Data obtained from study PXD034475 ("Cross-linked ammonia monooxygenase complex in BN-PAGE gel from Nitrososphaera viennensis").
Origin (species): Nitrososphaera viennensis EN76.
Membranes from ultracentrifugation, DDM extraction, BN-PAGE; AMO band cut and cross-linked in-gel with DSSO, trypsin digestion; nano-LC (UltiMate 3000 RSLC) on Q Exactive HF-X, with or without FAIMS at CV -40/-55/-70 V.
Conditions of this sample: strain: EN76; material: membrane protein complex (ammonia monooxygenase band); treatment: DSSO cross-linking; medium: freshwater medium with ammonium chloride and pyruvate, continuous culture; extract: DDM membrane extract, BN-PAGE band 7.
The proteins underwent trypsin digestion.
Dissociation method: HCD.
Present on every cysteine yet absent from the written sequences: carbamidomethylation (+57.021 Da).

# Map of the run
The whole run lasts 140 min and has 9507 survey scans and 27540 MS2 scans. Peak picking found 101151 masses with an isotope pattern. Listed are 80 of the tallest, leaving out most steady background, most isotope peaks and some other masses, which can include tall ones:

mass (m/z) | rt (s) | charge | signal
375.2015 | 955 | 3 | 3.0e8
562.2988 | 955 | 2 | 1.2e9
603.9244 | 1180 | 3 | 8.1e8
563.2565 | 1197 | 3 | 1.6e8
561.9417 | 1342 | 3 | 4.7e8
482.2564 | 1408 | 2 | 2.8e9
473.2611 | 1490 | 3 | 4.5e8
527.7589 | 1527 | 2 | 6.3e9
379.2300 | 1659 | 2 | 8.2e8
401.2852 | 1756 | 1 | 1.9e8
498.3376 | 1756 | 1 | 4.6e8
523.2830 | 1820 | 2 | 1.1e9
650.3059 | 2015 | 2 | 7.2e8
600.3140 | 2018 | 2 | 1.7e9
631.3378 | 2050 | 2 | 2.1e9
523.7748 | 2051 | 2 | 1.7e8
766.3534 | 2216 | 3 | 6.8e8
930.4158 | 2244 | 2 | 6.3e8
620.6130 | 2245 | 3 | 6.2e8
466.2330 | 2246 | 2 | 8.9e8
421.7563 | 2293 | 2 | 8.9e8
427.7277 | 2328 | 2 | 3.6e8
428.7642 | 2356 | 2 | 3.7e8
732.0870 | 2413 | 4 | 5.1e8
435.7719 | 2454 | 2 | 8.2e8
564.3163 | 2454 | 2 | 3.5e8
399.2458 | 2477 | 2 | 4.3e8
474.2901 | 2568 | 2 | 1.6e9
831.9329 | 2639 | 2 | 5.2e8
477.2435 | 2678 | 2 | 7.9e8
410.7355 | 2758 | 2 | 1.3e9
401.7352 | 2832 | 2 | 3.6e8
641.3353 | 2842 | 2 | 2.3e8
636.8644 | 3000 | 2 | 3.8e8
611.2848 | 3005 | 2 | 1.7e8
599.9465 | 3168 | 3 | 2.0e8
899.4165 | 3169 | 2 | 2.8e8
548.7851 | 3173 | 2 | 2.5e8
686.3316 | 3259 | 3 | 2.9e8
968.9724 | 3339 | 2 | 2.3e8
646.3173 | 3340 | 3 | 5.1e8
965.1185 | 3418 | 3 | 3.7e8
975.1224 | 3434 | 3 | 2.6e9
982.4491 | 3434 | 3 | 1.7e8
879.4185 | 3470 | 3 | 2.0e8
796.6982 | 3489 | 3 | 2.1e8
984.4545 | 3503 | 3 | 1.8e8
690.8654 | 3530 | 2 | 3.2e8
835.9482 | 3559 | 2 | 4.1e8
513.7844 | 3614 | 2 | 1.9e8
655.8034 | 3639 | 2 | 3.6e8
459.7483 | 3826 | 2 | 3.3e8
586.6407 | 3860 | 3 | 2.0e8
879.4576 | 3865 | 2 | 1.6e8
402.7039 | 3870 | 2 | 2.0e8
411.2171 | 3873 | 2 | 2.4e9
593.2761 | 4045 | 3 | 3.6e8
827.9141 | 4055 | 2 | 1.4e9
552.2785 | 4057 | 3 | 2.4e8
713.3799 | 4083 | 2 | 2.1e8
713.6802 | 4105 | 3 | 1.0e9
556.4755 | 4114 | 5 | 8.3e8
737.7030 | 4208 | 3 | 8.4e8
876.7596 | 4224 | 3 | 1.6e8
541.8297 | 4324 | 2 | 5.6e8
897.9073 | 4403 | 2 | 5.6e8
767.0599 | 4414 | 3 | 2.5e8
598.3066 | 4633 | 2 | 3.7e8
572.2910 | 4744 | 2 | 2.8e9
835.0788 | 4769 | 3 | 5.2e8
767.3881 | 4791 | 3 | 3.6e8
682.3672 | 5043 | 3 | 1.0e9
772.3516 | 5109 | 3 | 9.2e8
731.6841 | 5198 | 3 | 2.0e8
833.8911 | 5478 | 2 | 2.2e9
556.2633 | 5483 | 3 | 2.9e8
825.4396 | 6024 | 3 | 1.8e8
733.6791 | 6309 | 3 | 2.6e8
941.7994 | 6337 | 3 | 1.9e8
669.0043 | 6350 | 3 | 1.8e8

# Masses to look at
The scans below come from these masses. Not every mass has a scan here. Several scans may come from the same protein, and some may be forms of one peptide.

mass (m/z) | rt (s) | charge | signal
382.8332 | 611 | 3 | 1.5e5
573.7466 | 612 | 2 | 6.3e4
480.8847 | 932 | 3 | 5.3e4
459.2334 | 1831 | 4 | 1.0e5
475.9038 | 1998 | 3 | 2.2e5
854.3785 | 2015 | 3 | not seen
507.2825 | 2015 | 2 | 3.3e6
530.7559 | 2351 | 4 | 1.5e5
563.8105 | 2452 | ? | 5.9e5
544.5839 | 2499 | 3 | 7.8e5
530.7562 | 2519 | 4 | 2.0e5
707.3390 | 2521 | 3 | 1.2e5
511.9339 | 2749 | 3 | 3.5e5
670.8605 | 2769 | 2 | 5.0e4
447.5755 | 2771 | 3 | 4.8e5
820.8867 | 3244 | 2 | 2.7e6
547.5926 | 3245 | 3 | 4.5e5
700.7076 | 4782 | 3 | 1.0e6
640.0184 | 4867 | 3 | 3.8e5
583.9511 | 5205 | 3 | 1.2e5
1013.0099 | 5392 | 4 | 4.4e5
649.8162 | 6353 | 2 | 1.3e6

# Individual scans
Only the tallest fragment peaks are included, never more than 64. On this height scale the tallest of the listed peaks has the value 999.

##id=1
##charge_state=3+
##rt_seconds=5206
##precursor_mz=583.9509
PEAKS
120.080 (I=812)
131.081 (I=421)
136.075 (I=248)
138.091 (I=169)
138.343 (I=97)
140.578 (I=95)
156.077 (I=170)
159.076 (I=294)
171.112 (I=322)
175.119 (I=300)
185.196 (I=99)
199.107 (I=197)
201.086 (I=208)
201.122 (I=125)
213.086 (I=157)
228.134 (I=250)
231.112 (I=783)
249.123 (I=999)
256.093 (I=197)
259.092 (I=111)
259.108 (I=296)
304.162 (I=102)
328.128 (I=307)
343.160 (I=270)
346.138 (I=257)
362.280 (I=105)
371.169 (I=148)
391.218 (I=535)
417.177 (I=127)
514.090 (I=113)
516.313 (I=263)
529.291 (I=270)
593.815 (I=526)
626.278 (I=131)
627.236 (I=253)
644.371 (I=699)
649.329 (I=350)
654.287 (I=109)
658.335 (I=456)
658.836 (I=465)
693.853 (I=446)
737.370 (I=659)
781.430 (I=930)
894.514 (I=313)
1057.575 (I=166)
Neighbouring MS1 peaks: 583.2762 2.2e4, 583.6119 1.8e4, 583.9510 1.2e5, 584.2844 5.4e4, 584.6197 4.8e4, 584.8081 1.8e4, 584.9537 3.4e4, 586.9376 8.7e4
Peak annotations: [(175.12, "y1 +R"), (304.16, "y2 +E"), (516.31, "y4 +VL"), (644.37, "y5 +Q"), (781.43, "y6 +H"), (391.22, "y6²⁺"), (894.51, "y7 +I"), (1057.58, "y8 +Y"), (529.29, "y8²⁺"), (593.82, "y9²⁺ +E"), (658.34, "y10²⁺ +E"), (693.85, "y11²⁺ +A"), (737.37, "y12²⁺ +S"), (649.33, "y10-H2O²⁺"), (259.11, "b2-H2O"), (346.14, "b3-H2O"), (417.18, "b4-H2O"), (249.12, "a2"), (131.08, "internal SA-CO"), (159.08, "internal SA"), (201.09, "internal AE"), (228.13, "internal QV"), (259.09, "internal EE"), (120.08, "immonium F"), (136.08, "immonium Y"), (658.84, "y10²⁺ iso1")]
Ranked matches:
#1 EFSAEEYIHQVLER (99%)
Source protein: Glutamyl-tRNA(Gln) amidotransferase subunit A (gatA, A0A060HQ21)

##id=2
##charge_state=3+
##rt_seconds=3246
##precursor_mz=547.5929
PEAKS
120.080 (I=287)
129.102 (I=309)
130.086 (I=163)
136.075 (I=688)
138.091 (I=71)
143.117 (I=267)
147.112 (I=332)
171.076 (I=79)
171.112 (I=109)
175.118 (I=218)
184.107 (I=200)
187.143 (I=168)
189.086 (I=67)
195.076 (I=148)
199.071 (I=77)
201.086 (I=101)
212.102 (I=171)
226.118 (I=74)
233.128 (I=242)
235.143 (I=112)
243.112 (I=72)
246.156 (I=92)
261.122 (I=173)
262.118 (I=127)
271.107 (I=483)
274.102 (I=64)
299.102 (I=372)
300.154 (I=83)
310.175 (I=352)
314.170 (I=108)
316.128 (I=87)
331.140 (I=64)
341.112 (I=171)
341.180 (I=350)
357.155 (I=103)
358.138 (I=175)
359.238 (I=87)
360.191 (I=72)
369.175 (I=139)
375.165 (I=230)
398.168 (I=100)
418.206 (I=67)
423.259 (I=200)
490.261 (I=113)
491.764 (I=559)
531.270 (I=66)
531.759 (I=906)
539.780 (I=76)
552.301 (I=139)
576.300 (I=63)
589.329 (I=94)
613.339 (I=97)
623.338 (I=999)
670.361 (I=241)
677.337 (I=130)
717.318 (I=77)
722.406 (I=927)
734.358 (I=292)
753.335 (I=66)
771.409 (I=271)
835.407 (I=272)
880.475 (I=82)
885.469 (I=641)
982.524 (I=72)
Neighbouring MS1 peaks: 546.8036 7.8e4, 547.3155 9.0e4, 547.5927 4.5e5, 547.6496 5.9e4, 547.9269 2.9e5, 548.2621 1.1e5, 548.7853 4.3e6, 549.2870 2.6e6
Peak annotations: [(175.12, "y1 +R"), (246.16, "y2 +A"), (359.24, "y3 +L"), (677.34, "y6 +GNM(ox)"), (734.36, "y7 +G"), (835.41, "y8 +T"), (418.21, "y8²⁺"), (274.10, "b3 +ESG"), (613.34, "y6-CH4SO"), (670.36, "y7-CH4SO"), (771.41, "y8-CH4SO"), (199.07, "b2-H2O"), (369.18, "b4-H2O"), (717.32, "b7-H2O"), (189.09, "a2"), (120.08, "immonium F")]
Ranked matches:
#1 ESGIFNSATGGNM(ox)LAR (90%)
Source protein: Uncharacterized protein (NVIE_000990, A0A060HFY0)

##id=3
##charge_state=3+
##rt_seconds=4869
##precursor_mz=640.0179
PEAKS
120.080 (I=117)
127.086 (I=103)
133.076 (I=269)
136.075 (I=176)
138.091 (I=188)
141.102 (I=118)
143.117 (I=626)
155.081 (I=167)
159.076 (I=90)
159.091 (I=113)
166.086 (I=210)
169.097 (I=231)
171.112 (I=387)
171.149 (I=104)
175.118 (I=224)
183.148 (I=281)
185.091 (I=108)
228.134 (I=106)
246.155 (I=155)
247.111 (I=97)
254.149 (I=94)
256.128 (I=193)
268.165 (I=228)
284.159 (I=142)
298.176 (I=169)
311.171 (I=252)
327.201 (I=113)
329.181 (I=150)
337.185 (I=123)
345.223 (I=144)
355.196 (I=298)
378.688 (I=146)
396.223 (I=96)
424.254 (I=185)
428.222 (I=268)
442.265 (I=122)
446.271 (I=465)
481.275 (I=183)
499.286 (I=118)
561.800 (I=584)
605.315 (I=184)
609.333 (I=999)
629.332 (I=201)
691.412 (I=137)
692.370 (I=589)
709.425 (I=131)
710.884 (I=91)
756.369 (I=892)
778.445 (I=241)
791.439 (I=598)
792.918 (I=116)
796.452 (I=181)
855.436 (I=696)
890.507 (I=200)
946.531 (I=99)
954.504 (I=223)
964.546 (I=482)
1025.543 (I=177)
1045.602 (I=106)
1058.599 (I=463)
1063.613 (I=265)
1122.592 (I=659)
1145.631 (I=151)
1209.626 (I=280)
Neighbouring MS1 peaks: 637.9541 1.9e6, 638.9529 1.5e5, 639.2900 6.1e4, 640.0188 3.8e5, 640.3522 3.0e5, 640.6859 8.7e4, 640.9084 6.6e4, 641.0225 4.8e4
Peak annotations: [(175.12, "y1 +R"), (246.16, "y2 +A"), (345.22, "y3 +V"), (446.27, "y4 +T"), (609.33, "y5 +Y"), (756.37, "y6 +M(ox)"), (378.69, "y6²⁺"), (855.44, "y7 +V"), (428.22, "y7²⁺"), (954.50, "y8 +V"), (1025.54, "y9 +A"), (1122.59, "y10 +P"), (561.80, "y10²⁺"), (1209.63, "y11 +S"), (605.32, "y11²⁺"), (171.11, "b2 +AV"), (228.13, "b3 +G"), (329.18, "b4 +T"), (442.27, "b5 +L"), (499.29, "b6 +G"), (709.43, "b8 +PI"), (796.45, "b9 +S"), (964.55, "b11 +PA"), (1063.61, "b12 +V"), (692.37, "y6-CH4SO"), (791.44, "y7-CH4SO"), (396.22, "y7-CH4SO²⁺"), (890.51, "y8-CH4SO"), (1058.60, "y10-CH4SO"), (1145.63, "y11-CH4SO"), (311.17, "b4-H2O"), (424.25, "b5-H2O"), (481.28, "b6-H2O"), (691.41, "b8-H2O"), (778.45, "b9-H2O"), (946.53, "b11-H2O"), (1045.60, "b12-H2O"), (143.12, "a2"), (127.09, "internal GP-CO"), (141.10, "internal PA-CO"), (155.08, "internal GP"), (159.08, "internal GT"), (169.10, "internal PA"), (185.09, "internal SP"), (247.11, "internal VM(ox)"), (256.13, "internal SPA"), (268.17, "internal LGP"), (298.18, "internal PIS"), (355.20, "internal GPIS"), (136.08, "immonium Y")]
Ranked matches:
#1 AVGTLGPISPAVVM(ox)YTVAR (99%)
Source protein: 50S ribosomal protein L3 (rpl3p, A0A060HGI5)

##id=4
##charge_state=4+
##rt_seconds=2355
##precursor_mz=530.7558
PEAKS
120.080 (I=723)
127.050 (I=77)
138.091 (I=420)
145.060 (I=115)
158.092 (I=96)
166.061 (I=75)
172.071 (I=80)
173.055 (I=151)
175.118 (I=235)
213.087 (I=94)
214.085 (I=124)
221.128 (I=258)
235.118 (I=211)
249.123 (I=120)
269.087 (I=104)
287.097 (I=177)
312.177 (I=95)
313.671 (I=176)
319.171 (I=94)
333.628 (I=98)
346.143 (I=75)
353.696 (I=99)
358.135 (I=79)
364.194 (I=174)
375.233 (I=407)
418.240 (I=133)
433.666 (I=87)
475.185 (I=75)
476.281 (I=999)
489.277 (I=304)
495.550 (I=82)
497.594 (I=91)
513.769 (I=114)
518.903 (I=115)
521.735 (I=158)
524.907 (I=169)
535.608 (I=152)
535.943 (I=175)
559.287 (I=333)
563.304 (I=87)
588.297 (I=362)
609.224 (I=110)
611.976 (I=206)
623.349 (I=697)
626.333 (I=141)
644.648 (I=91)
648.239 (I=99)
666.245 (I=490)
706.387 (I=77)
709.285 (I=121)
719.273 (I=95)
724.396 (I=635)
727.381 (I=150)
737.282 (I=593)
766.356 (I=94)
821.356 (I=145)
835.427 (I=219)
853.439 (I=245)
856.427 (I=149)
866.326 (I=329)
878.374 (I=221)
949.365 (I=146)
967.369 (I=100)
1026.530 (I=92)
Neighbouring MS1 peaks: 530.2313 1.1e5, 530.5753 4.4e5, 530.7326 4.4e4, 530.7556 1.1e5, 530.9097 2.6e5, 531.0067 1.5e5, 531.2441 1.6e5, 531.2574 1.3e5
Peak annotations: [(175.12, "y1 +R"), (319.17, "y3 +SG"), (418.24, "y4 +V"), (489.28, "y5 +A"), (626.33, "y6 +H"), (313.67, "y6²⁺"), (727.38, "y7 +T"), (364.19, "y7²⁺"), (856.43, "y8 +E"), (1026.53, "y10 +AV"), (513.77, "y10²⁺"), (563.30, "y11²⁺ +V"), (497.59, "y14³⁺ +HEV"), (535.61, "y16³⁺ +GG"), (559.29, "y17³⁺ +A"), (588.30, "y18³⁺ +S"), (611.98, "y19³⁺ +A"), (173.06, "b2 +N(deam)G"), (287.10, "b3 +N"), (358.14, "b4 +A"), (158.09, "y1-NH3"), (269.09, "b3-H2O"), (145.06, "a2"), (535.94, "y16³⁺ iso1")]
Ranked matches:
#1 N(deam)GNASAGGHEVVAVETHAVSGR (90%)
#2 NGN(deam)ASAGGHEVVAVETHAVSGR (10%)
Source protein: Putative calcium/cation antiporter family protein (NVIE_006650, A0A060HHT6)

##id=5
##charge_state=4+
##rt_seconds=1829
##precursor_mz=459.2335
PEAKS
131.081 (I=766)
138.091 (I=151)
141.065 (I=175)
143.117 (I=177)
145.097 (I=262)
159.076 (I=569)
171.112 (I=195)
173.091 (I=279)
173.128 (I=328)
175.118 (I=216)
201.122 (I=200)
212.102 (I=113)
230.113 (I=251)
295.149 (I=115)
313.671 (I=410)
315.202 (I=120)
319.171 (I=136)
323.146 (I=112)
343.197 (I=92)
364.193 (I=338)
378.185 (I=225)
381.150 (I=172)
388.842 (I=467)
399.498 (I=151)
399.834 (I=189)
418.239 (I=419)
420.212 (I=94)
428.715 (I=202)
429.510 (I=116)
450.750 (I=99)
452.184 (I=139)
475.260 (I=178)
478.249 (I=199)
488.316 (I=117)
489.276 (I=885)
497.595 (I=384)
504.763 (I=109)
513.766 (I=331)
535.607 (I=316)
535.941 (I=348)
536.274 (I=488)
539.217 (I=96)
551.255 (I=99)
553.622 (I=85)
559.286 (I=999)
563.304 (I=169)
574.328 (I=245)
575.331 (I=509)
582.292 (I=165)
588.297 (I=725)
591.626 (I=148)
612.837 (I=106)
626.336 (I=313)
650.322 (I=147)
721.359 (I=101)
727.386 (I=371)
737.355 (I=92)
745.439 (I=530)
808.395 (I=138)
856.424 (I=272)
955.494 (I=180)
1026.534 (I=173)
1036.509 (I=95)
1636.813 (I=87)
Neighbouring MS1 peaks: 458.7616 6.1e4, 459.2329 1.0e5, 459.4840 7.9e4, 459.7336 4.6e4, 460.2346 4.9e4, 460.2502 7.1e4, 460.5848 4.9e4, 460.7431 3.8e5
Against scan 4, the neutral mass is about 286.09 Da lighter. The peaks in common include that scan's y8, y10, y10²⁺, y11²⁺, y14³⁺, y16³⁺, y17³⁺ and y18³⁺.
Peak annotations: [(175.12, "y1 +R"), (319.17, "y3 +SG"), (418.24, "y4 +V"), (489.28, "y5 +A"), (626.34, "y6 +H"), (313.67, "y6²⁺"), (727.39, "y7 +T"), (364.19, "y7²⁺"), (856.42, "y8 +E"), (428.72, "y8²⁺"), (955.49, "y9 +V"), (478.25, "y9²⁺"), (1026.53, "y10 +A"), (513.77, "y10²⁺"), (563.30, "y11²⁺ +V"), (612.84, "y12²⁺ +V"), (497.60, "y14³⁺ +HE"), (535.61, "y16³⁺ +GG"), (559.29, "y17³⁺ +A"), (588.30, "y18³⁺ +S"), (159.08, "b2 +AS"), (230.11, "b3 +A"), (808.40, "b9"), (504.76, "y10-H2O²⁺"), (141.07, "b2-H2O"), (212.10, "b3-H2O"), (131.08, "a2"), (143.12, "internal VA-CO"), (171.11, "internal VA"), (323.15, "internal AGGH"), (381.15, "internal GGHE"), (535.94, "y16³⁺ iso1"), (536.27, "y16³⁺ iso2")]
Ranked matches:
#1 ASAGGHEVVAVETHAVSGR (99%)
Source protein: Putative calcium/cation antiporter family protein (NVIE_006650, A0A060HHT6)

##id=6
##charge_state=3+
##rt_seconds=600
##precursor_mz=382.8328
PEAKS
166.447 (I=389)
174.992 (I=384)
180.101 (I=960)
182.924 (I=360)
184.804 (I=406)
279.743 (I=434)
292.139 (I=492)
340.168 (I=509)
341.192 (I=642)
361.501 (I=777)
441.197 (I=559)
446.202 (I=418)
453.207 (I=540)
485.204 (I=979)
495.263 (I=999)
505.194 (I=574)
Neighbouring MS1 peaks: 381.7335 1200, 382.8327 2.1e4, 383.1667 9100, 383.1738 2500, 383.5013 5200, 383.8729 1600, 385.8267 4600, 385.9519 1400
Peak annotations: [(341.19, "y3 +HGK"), (495.26, "y5 +PG"), (505.19, "b4"), (441.20, "b4-CH4SO"), (361.50, "prec-CH4SO³⁺"), (292.14, "internal PGH")]
Ranked matches:
#1 IM(ox)EDM(ox)PGHGK (85%)
Source protein: NADH-quinone oxidoreductase subunit M (nuoM, A0A060HPA2)

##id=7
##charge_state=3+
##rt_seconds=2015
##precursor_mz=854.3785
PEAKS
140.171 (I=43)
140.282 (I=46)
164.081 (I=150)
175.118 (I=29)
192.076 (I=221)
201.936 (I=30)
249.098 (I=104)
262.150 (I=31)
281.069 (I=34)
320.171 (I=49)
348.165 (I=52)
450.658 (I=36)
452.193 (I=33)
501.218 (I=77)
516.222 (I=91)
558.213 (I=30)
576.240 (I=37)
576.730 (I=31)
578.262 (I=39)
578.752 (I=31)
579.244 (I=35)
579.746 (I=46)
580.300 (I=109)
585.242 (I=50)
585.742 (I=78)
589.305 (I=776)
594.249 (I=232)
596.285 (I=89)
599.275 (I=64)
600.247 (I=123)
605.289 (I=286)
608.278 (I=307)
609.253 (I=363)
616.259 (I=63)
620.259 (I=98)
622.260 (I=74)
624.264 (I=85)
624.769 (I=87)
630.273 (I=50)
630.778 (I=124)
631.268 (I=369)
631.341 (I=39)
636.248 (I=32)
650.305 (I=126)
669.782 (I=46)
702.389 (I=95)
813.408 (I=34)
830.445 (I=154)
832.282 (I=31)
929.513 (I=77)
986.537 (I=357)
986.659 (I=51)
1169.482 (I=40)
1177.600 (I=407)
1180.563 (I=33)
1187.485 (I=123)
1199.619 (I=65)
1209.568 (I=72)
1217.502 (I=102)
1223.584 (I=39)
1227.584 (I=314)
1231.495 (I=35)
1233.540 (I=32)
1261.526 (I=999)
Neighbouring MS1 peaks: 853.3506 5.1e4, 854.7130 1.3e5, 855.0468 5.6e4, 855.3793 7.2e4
Peak annotations: no ion series assigned
Ranked matches: unknown

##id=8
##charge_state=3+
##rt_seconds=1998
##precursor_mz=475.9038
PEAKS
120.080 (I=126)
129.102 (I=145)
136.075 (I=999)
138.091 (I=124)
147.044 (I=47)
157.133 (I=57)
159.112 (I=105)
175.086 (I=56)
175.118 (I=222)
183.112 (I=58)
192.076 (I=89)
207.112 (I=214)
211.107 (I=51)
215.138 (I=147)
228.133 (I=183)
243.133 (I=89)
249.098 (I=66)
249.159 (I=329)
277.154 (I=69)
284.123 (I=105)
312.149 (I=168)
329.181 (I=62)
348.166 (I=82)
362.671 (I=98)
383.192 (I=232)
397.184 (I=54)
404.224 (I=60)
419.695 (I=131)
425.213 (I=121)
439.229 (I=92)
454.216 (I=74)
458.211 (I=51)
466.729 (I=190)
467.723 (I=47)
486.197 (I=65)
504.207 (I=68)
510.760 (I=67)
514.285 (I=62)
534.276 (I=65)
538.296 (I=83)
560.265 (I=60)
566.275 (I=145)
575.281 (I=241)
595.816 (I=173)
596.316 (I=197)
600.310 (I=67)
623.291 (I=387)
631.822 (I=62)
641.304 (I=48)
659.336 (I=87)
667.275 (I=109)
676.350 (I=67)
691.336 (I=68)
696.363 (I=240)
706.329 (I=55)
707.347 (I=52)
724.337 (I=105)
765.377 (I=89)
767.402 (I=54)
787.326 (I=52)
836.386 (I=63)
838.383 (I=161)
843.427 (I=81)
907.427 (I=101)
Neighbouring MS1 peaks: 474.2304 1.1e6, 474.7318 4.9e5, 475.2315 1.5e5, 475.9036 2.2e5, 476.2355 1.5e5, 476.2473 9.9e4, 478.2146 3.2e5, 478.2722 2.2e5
Peak annotations: [(175.12, "y1 +R"), (707.35, "y5"), (836.39, "y6 +E"), (907.43, "y7 +A"), (454.22, "y7²⁺"), (510.76, "y8²⁺ +L"), (575.28, "y9²⁺ +E"), (631.82, "y10²⁺ +I"), (277.15, "b2 +YI"), (843.43, "y7-CH4SO"), (566.28, "y9-H2O²⁺"), (249.16, "a2"), (136.08, "immonium Y")]
Ranked matches:
#1 YIELAEQEM(ox)KR (99%)
Source protein: Uncharacterized protein (NVIE_011160, A0A060HP55)

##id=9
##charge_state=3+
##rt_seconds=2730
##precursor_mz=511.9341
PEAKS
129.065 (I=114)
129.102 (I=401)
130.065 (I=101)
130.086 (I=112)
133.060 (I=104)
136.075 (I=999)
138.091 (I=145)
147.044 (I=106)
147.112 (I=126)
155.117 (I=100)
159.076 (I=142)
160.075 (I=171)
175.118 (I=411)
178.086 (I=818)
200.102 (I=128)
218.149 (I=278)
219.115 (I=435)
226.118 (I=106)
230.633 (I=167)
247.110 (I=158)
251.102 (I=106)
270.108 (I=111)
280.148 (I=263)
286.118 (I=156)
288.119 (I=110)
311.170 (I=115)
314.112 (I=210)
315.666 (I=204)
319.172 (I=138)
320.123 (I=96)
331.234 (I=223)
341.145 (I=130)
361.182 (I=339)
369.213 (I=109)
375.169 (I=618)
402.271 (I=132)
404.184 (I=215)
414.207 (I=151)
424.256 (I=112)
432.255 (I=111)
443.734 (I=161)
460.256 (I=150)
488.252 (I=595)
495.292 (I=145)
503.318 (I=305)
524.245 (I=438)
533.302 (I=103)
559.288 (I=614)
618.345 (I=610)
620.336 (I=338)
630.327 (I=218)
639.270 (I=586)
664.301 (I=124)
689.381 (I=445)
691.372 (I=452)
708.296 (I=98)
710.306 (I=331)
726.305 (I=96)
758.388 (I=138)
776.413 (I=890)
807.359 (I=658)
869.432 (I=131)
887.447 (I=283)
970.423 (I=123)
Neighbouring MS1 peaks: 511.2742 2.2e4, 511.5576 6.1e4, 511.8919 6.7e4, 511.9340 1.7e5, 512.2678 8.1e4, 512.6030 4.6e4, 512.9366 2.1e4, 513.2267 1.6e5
Peak annotations: [(147.11, "y1 +K"), (218.15, "y2 +A"), (331.23, "y3 +L"), (402.27, "y4 +A"), (503.32, "y5 +T"), (618.35, "y6 +D"), (689.38, "y7 +A"), (776.41, "y8 +S"), (247.11, "b2 +M(ox)V"), (375.17, "b3 +Q"), (488.25, "b4 +I"), (559.29, "b5 +A"), (630.33, "b6 +A"), (758.39, "b7 +Q"), (129.10, "y1-H2O"), (130.09, "y1-NH3"), (887.45, "y9-NH3"), (443.73, "y9-H2O²⁺"), (311.17, "b3-CH4SO"), (424.26, "b4-CH4SO"), (495.29, "b5-CH4SO"), (219.12, "a2"), (460.26, "a4"), (270.11, "internal ADT-H2O"), (288.12, "internal ADT")]
Ranked matches:
#1 M(ox)VQIAAQSADTALAK (99%)
Source protein: Uncharacterized protein (NVIE_011160, A0A060HP55)

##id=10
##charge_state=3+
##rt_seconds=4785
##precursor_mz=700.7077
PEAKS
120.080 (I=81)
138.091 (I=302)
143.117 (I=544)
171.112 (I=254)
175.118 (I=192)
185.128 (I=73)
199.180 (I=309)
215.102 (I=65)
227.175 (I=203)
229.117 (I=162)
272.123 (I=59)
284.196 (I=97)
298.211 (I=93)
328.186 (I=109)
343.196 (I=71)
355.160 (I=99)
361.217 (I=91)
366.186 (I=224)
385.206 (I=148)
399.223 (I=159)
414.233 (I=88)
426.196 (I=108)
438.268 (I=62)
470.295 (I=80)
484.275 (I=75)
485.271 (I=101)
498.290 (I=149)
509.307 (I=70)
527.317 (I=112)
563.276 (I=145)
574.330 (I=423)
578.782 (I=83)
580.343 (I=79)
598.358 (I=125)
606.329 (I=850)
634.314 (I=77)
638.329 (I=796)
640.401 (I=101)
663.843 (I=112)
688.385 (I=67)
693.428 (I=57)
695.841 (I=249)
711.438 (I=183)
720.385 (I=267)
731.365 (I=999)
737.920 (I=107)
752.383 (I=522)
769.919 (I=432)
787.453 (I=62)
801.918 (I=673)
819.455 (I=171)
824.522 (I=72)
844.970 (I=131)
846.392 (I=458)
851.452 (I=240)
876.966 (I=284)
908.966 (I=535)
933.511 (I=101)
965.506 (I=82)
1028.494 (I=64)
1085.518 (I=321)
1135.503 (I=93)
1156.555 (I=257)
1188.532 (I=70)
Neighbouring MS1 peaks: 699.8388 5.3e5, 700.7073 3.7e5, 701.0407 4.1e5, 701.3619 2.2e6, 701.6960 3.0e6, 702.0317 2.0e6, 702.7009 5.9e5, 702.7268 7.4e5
Peak annotations: [(175.12, "y1 +R"), (638.33, "y10²⁺"), (695.84, "y11²⁺ +D"), (752.38, "y12²⁺ +I"), (801.92, "y13²⁺ +V"), (851.45, "y14²⁺ +V"), (908.97, "y15²⁺ +D"), (965.51, "y16²⁺ +I"), (171.11, "b2 +GI"), (284.20, "b3 +I"), (399.22, "b4 +D"), (498.29, "b5 +V"), (606.33, "y10-CH4SO²⁺"), (663.84, "y11-CH4SO²⁺"), (720.39, "y12-CH4SO²⁺"), (769.92, "y13-CH4SO²⁺"), (819.46, "y14-CH4SO²⁺"), (876.97, "y15-CH4SO²⁺"), (933.51, "y16-CH4SO²⁺"), (143.12, "a2"), (470.30, "a5"), (328.19, "internal IDV")]
Ranked matches:
#1 GIIDVVIDPM(ox)ETRPM(ox)IIR (90%)
Source protein: Acetyl-CoA/ propionyl-CoA carboxylase, carboxyltransferase subunit (accB, A0A060HG54)

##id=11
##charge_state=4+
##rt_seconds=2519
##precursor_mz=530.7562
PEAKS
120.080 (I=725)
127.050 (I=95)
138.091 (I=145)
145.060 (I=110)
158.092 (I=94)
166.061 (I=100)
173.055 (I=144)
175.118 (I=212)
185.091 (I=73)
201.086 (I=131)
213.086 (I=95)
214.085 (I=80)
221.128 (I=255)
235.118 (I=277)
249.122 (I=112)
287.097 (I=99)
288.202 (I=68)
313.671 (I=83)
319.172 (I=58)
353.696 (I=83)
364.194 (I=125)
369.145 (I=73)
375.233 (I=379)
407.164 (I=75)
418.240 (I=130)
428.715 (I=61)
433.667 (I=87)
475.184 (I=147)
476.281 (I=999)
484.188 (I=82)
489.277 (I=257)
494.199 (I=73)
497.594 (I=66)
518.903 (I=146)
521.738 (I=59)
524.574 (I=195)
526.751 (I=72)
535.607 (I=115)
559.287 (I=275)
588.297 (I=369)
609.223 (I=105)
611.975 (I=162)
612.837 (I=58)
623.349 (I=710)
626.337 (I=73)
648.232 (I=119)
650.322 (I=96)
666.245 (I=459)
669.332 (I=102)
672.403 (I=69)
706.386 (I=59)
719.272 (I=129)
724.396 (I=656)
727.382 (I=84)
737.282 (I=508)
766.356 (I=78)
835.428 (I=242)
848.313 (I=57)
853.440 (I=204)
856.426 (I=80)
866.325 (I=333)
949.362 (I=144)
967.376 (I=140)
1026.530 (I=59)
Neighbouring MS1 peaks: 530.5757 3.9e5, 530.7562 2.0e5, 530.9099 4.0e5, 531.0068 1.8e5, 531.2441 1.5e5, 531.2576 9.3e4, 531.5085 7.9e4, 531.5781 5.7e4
Same precursor as scan 4, but 3 min later. Recurring here: that scan's y7²⁺, y8, y10, y14³⁺, y16³⁺, y17³⁺, y18³⁺ and y19³⁺.
Peak annotations: [(175.12, "y1 +R"), (319.17, "y3 +SG"), (418.24, "y4 +V"), (489.28, "y5 +A"), (626.34, "y6 +H"), (313.67, "y6²⁺"), (727.38, "y7 +T"), (364.19, "y7²⁺"), (856.43, "y8 +E"), (428.72, "y8²⁺"), (1026.53, "y10 +AV"), (612.84, "y12²⁺ +VV"), (497.59, "y14³⁺ +HE"), (535.61, "y16³⁺ +GG"), (559.29, "y17³⁺ +A"), (588.30, "y18³⁺ +S"), (611.98, "y19³⁺ +A"), (173.06, "b2 +N(deam)G"), (287.10, "b3 +N"), (158.09, "y1-NH3"), (145.06, "a2")]
Ranked matches:
#1 N(deam)GNASAGGHEVVAVETHAVSGR (90%)
Source protein: Putative calcium/cation antiporter family protein (NVIE_006650, A0A060HHT6)

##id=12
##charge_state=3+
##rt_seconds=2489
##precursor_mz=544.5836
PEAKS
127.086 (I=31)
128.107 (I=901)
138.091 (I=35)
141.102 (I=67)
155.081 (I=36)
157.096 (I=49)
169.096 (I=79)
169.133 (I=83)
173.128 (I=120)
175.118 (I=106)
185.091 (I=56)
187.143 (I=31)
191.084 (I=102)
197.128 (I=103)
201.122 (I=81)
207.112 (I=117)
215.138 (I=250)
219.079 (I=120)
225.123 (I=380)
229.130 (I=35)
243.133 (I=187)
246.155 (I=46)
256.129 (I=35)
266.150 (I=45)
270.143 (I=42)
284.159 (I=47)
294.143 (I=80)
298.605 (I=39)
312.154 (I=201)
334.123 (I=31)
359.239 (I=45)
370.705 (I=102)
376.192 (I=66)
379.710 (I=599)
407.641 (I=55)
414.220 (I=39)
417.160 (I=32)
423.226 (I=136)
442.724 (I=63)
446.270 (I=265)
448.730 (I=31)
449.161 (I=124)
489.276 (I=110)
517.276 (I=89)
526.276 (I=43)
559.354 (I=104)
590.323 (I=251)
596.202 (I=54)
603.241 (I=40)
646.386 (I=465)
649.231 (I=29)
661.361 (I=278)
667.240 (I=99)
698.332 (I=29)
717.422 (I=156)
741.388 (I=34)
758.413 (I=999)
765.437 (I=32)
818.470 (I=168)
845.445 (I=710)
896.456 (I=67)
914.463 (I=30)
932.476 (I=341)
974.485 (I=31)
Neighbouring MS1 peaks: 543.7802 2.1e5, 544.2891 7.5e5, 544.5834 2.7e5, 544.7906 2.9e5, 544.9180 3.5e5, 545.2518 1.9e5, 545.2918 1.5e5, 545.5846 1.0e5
Peak annotations: [(175.12, "y1 +R"), (246.16, "y2 +A"), (359.24, "y3 +I"), (446.27, "y4 +S"), (559.35, "y5 +I"), (646.39, "y6 +S"), (717.42, "y7 +A"), (818.47, "y8 +T"), (596.20, "b5"), (667.24, "b6 +A"), (229.13, "y2-NH3"), (649.23, "b6-H2O")]
Ranked matches:
#1 MATEM(diox)AM(ox)TASISIAR (65%)
#2 M(diox)ATEMAM(ox)TASISIAR (20%)
Source protein: Uncharacterized protein (NVIE_011160, A0A060HP55)

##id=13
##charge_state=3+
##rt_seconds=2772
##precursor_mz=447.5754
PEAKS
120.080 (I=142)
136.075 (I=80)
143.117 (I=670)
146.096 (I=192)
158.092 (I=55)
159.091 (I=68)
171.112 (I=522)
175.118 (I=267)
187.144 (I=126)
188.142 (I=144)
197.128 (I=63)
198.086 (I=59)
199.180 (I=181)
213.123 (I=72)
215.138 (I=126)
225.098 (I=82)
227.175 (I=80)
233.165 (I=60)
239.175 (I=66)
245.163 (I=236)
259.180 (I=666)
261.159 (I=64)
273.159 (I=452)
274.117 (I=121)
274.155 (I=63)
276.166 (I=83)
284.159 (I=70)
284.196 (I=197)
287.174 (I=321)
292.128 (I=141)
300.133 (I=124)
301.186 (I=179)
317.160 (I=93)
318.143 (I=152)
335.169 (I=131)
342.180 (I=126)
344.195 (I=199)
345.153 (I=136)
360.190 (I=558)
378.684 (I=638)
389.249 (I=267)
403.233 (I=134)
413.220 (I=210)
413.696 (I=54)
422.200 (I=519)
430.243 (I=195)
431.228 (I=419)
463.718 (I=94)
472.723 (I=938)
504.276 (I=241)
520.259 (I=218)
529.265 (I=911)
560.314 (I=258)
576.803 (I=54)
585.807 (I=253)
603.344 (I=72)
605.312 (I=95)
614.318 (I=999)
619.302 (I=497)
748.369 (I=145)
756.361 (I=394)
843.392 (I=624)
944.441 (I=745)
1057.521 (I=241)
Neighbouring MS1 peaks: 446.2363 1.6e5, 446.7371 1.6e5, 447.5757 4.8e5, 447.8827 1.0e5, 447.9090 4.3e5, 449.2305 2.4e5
Peak annotations: [(175.12, "y1 +R"), (276.17, "y2 +T"), (389.25, "y3 +I"), (504.28, "y4 +D"), (619.30, "y5 +D"), (756.36, "y6 +H"), (378.68, "y6²⁺"), (843.39, "y7 +S"), (422.20, "y7²⁺"), (944.44, "y8 +T"), (472.72, "y8²⁺"), (1057.52, "y9 +L"), (529.27, "y9²⁺"), (585.81, "y10²⁺ +I"), (614.32, "y11²⁺ +G"), (171.11, "b2 +LG"), (284.20, "b3 +I"), (158.09, "y1-NH3"), (463.72, "y8-H2O²⁺"), (520.26, "y9-H2O²⁺"), (576.80, "y10-H2O²⁺"), (605.31, "y11-H2O²⁺"), (143.12, "a2"), (187.14, "internal LT-CO"), (197.13, "internal LT-H2O"), (199.18, "internal IL-CO"), (215.14, "internal LT"), (225.10, "internal SH"), (227.18, "internal IL")]
Ranked matches:
#1 LGILTSHDDITR (99%)
Source protein: Glycosyltransferase subfamily 4-like N-terminal domain-containing protein (NVIE_021710, A0A060HSK7)

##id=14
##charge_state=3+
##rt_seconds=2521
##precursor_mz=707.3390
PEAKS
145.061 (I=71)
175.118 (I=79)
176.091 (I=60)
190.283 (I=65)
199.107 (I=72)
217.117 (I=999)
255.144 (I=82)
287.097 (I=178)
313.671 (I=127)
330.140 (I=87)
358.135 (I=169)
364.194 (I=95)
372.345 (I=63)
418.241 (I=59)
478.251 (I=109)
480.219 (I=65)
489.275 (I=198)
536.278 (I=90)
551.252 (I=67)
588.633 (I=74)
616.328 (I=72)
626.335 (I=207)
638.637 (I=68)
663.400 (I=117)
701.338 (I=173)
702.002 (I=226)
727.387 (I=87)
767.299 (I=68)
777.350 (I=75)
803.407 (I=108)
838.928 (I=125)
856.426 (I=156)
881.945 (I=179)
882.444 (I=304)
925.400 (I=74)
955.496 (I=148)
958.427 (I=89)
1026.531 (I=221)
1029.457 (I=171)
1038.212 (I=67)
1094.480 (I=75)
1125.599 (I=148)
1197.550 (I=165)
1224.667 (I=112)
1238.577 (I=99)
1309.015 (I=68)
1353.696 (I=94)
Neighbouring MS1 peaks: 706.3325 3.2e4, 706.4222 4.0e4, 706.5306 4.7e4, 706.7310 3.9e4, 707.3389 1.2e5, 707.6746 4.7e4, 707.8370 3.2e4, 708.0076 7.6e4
The same neutral mass as scan 11, in a different charge state and at about the same time. The peaks in common include scan 11's y4, y5, y6, y6²⁺, y7, y7²⁺, y8 and y10.
Peak annotations: [(175.12, "y1 +R"), (418.24, "y4 +VSG"), (489.28, "y5 +A"), (626.34, "y6 +H"), (313.67, "y6²⁺"), (727.39, "y7 +T"), (364.19, "y7²⁺"), (856.43, "y8 +E"), (955.50, "y9 +V"), (478.25, "y9²⁺"), (1026.53, "y10 +A"), (1125.60, "y11 +V"), (1224.67, "y12 +V"), (1353.70, "y13 +E"), (881.95, "y18²⁺"), (287.10, "b3 +N(deam)GN"), (358.14, "b4 +A"), (767.30, "b9"), (1094.48, "b12 +EVV"), (145.06, "a2"), (330.14, "a4"), (701.34, "prec-H2O³⁺"), (882.44, "y18²⁺ iso1")]
Ranked matches:
#1 N(deam)GNASAGGHEVVAVETHAVSGR (90%)
#2 NGN(deam)ASAGGHEVVAVETHAVSGR (5%)
Source protein: Putative calcium/cation antiporter family protein (NVIE_006650, A0A060HHT6)

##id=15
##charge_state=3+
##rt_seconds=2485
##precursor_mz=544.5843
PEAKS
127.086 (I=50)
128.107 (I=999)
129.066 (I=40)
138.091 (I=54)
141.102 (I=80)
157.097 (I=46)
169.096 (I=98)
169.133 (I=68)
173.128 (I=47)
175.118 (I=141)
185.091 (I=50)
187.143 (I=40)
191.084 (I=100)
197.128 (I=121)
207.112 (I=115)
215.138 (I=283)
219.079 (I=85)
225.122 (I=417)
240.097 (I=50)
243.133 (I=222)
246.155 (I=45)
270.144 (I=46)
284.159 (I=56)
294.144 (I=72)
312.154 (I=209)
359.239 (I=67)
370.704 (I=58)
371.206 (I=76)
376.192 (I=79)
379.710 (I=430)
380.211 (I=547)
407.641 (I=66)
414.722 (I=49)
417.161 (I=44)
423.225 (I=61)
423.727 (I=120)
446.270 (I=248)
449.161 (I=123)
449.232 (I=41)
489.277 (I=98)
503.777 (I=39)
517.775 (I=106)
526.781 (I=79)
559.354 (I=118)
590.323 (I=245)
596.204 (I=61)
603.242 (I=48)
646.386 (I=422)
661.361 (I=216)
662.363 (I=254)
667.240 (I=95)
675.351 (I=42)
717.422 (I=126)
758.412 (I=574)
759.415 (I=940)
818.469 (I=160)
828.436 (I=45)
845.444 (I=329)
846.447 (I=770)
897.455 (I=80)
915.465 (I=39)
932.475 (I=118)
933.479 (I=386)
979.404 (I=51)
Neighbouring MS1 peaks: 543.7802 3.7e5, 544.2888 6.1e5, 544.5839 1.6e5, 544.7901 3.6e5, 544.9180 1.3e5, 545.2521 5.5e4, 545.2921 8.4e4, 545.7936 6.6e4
Peak annotations: [(175.12, "y1 +R"), (246.16, "y2 +A"), (359.24, "y3 +I"), (446.27, "y4 +S"), (559.35, "y5 +I"), (646.39, "y6 +S"), (717.42, "y7 +A"), (818.47, "y8 +T"), (596.20, "b5"), (667.24, "b6 +A")]
Ranked matches:
#1 MATEM(diox)AM(ox)TASISIAR (25%)
#2 M(diox)ATEMAM(ox)TASISIAR (10%)
Source protein: Uncharacterized protein (NVIE_011160, A0A060HP55), if the peptide is right

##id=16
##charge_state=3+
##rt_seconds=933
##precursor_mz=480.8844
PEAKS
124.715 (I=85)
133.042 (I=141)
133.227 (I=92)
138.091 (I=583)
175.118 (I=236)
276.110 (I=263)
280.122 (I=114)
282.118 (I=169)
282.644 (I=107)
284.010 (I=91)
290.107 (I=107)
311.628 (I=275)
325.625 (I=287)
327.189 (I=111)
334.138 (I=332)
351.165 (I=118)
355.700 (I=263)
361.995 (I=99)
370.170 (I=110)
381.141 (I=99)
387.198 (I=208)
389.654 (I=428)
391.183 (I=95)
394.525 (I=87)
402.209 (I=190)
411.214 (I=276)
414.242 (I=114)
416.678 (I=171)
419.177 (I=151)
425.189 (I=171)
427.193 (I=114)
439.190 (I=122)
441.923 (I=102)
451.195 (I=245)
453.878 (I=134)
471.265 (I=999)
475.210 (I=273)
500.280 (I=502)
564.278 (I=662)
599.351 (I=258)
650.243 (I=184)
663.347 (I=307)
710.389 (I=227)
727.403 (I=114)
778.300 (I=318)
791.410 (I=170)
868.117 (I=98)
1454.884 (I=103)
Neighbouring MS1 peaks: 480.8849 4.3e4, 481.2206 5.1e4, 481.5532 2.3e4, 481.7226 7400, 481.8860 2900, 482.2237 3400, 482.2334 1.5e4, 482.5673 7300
Peak annotations: [(175.12, "y1 +R"), (451.20, "y3 +M(ox)E"), (564.28, "y4 +L"), (282.64, "y4²⁺"), (663.35, "y5 +V"), (791.41, "y6 +Q"), (282.12, "b3 +SGH"), (419.18, "b4 +H"), (290.11, "b5²⁺ +C"), (650.24, "b6 +A"), (325.63, "b6²⁺"), (778.30, "b7 +Q"), (389.65, "b7²⁺"), (439.19, "b8²⁺ +V"), (500.28, "y4-CH4SO"), (599.35, "y5-CH4SO"), (727.40, "y6-CH4SO"), (387.20, "y6-H2O²⁺"), (381.14, "b7-NH3²⁺"), (391.18, "a4"), (475.21, "prec-NH3³⁺"), (133.04, "immonium C(cam)")]
Ranked matches:
#1 SGHHCAQVLM(ox)ER (99%)
Source protein: cysteine desulfurase (sufS, A0A060HFV0)

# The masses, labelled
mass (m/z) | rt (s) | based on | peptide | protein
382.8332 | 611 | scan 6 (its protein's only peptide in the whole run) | IM(ox)EDM(ox)PGHGK | nuoM (rests on one peptide)
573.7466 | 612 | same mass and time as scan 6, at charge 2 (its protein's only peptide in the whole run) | IM(ox)EDM(ox)PGHGK | nuoM (rests on one peptide)
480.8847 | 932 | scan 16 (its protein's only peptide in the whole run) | SGHHCAQVLM(ox)ER | sufS (rests on one peptide)
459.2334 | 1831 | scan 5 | ASAGGHEVVAVETHAVSGR | Putative calcium/cation antiporter family protein (A0A060HHT6)
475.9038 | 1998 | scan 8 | YIELAEQEM(ox)KR | Uncharacterized protein (A0A060HP55)
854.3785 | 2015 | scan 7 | unassigned | -
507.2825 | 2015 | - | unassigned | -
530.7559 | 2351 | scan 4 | N(deam)GNASAGGHEVVAVETHAVSGR (site uncertain) | Putative calcium/cation antiporter family protein (A0A060HHT6)
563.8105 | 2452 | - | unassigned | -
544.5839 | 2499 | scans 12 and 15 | MATEM(diox)AM(ox)TASISIAR (site uncertain) | Uncharacterized protein (A0A060HP55)
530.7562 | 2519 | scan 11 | N(deam)GNASAGGHEVVAVETHAVSGR | Putative calcium/cation antiporter family protein (A0A060HHT6)
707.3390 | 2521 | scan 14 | N(deam)GNASAGGHEVVAVETHAVSGR (site uncertain) | Putative calcium/cation antiporter family protein (A0A060HHT6)
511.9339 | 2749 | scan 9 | M(ox)VQIAAQSADTALAK | Uncharacterized protein (A0A060HP55)
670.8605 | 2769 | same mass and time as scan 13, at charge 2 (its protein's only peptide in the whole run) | LGILTSHDDITR | Glycosyltransferase subfamily 4-like N-terminal domain-containing protein (A0A060HSK7) (rests on one peptide)
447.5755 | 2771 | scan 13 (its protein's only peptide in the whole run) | LGILTSHDDITR | Glycosyltransferase subfamily 4-like N-terminal domain-containing protein (A0A060HSK7) (rests on one peptide)
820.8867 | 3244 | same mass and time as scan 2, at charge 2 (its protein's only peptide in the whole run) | ESGIFNSATGGNM(ox)LAR | Uncharacterized protein (A0A060HFY0) (rests on one peptide)
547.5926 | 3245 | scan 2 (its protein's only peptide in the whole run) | ESGIFNSATGGNM(ox)LAR | Uncharacterized protein (A0A060HFY0) (rests on one peptide)
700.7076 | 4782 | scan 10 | GIIDVVIDPM(ox)ETRPM(ox)IIR | accB
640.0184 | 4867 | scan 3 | AVGTLGPISPAVVM(ox)YTVAR | rpl3p
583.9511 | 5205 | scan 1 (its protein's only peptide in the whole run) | EFSAEEYIHQVLER | gatA (rests on one peptide)
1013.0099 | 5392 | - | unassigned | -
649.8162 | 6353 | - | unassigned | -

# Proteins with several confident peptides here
- Scans 4, 5, 11 and 14: 2 peptides of Putative calcium/cation antiporter family protein (NVIE_006650, A0A060HHT6). These scans cover residues 163-184 of its 347 residues.
- Scans 8, 9 and 12: 3 peptides of Uncharacterized protein (NVIE_011160, A0A060HP55). These scans cover residues 24-64 of its 74 residues. Scan 15 may belong here too.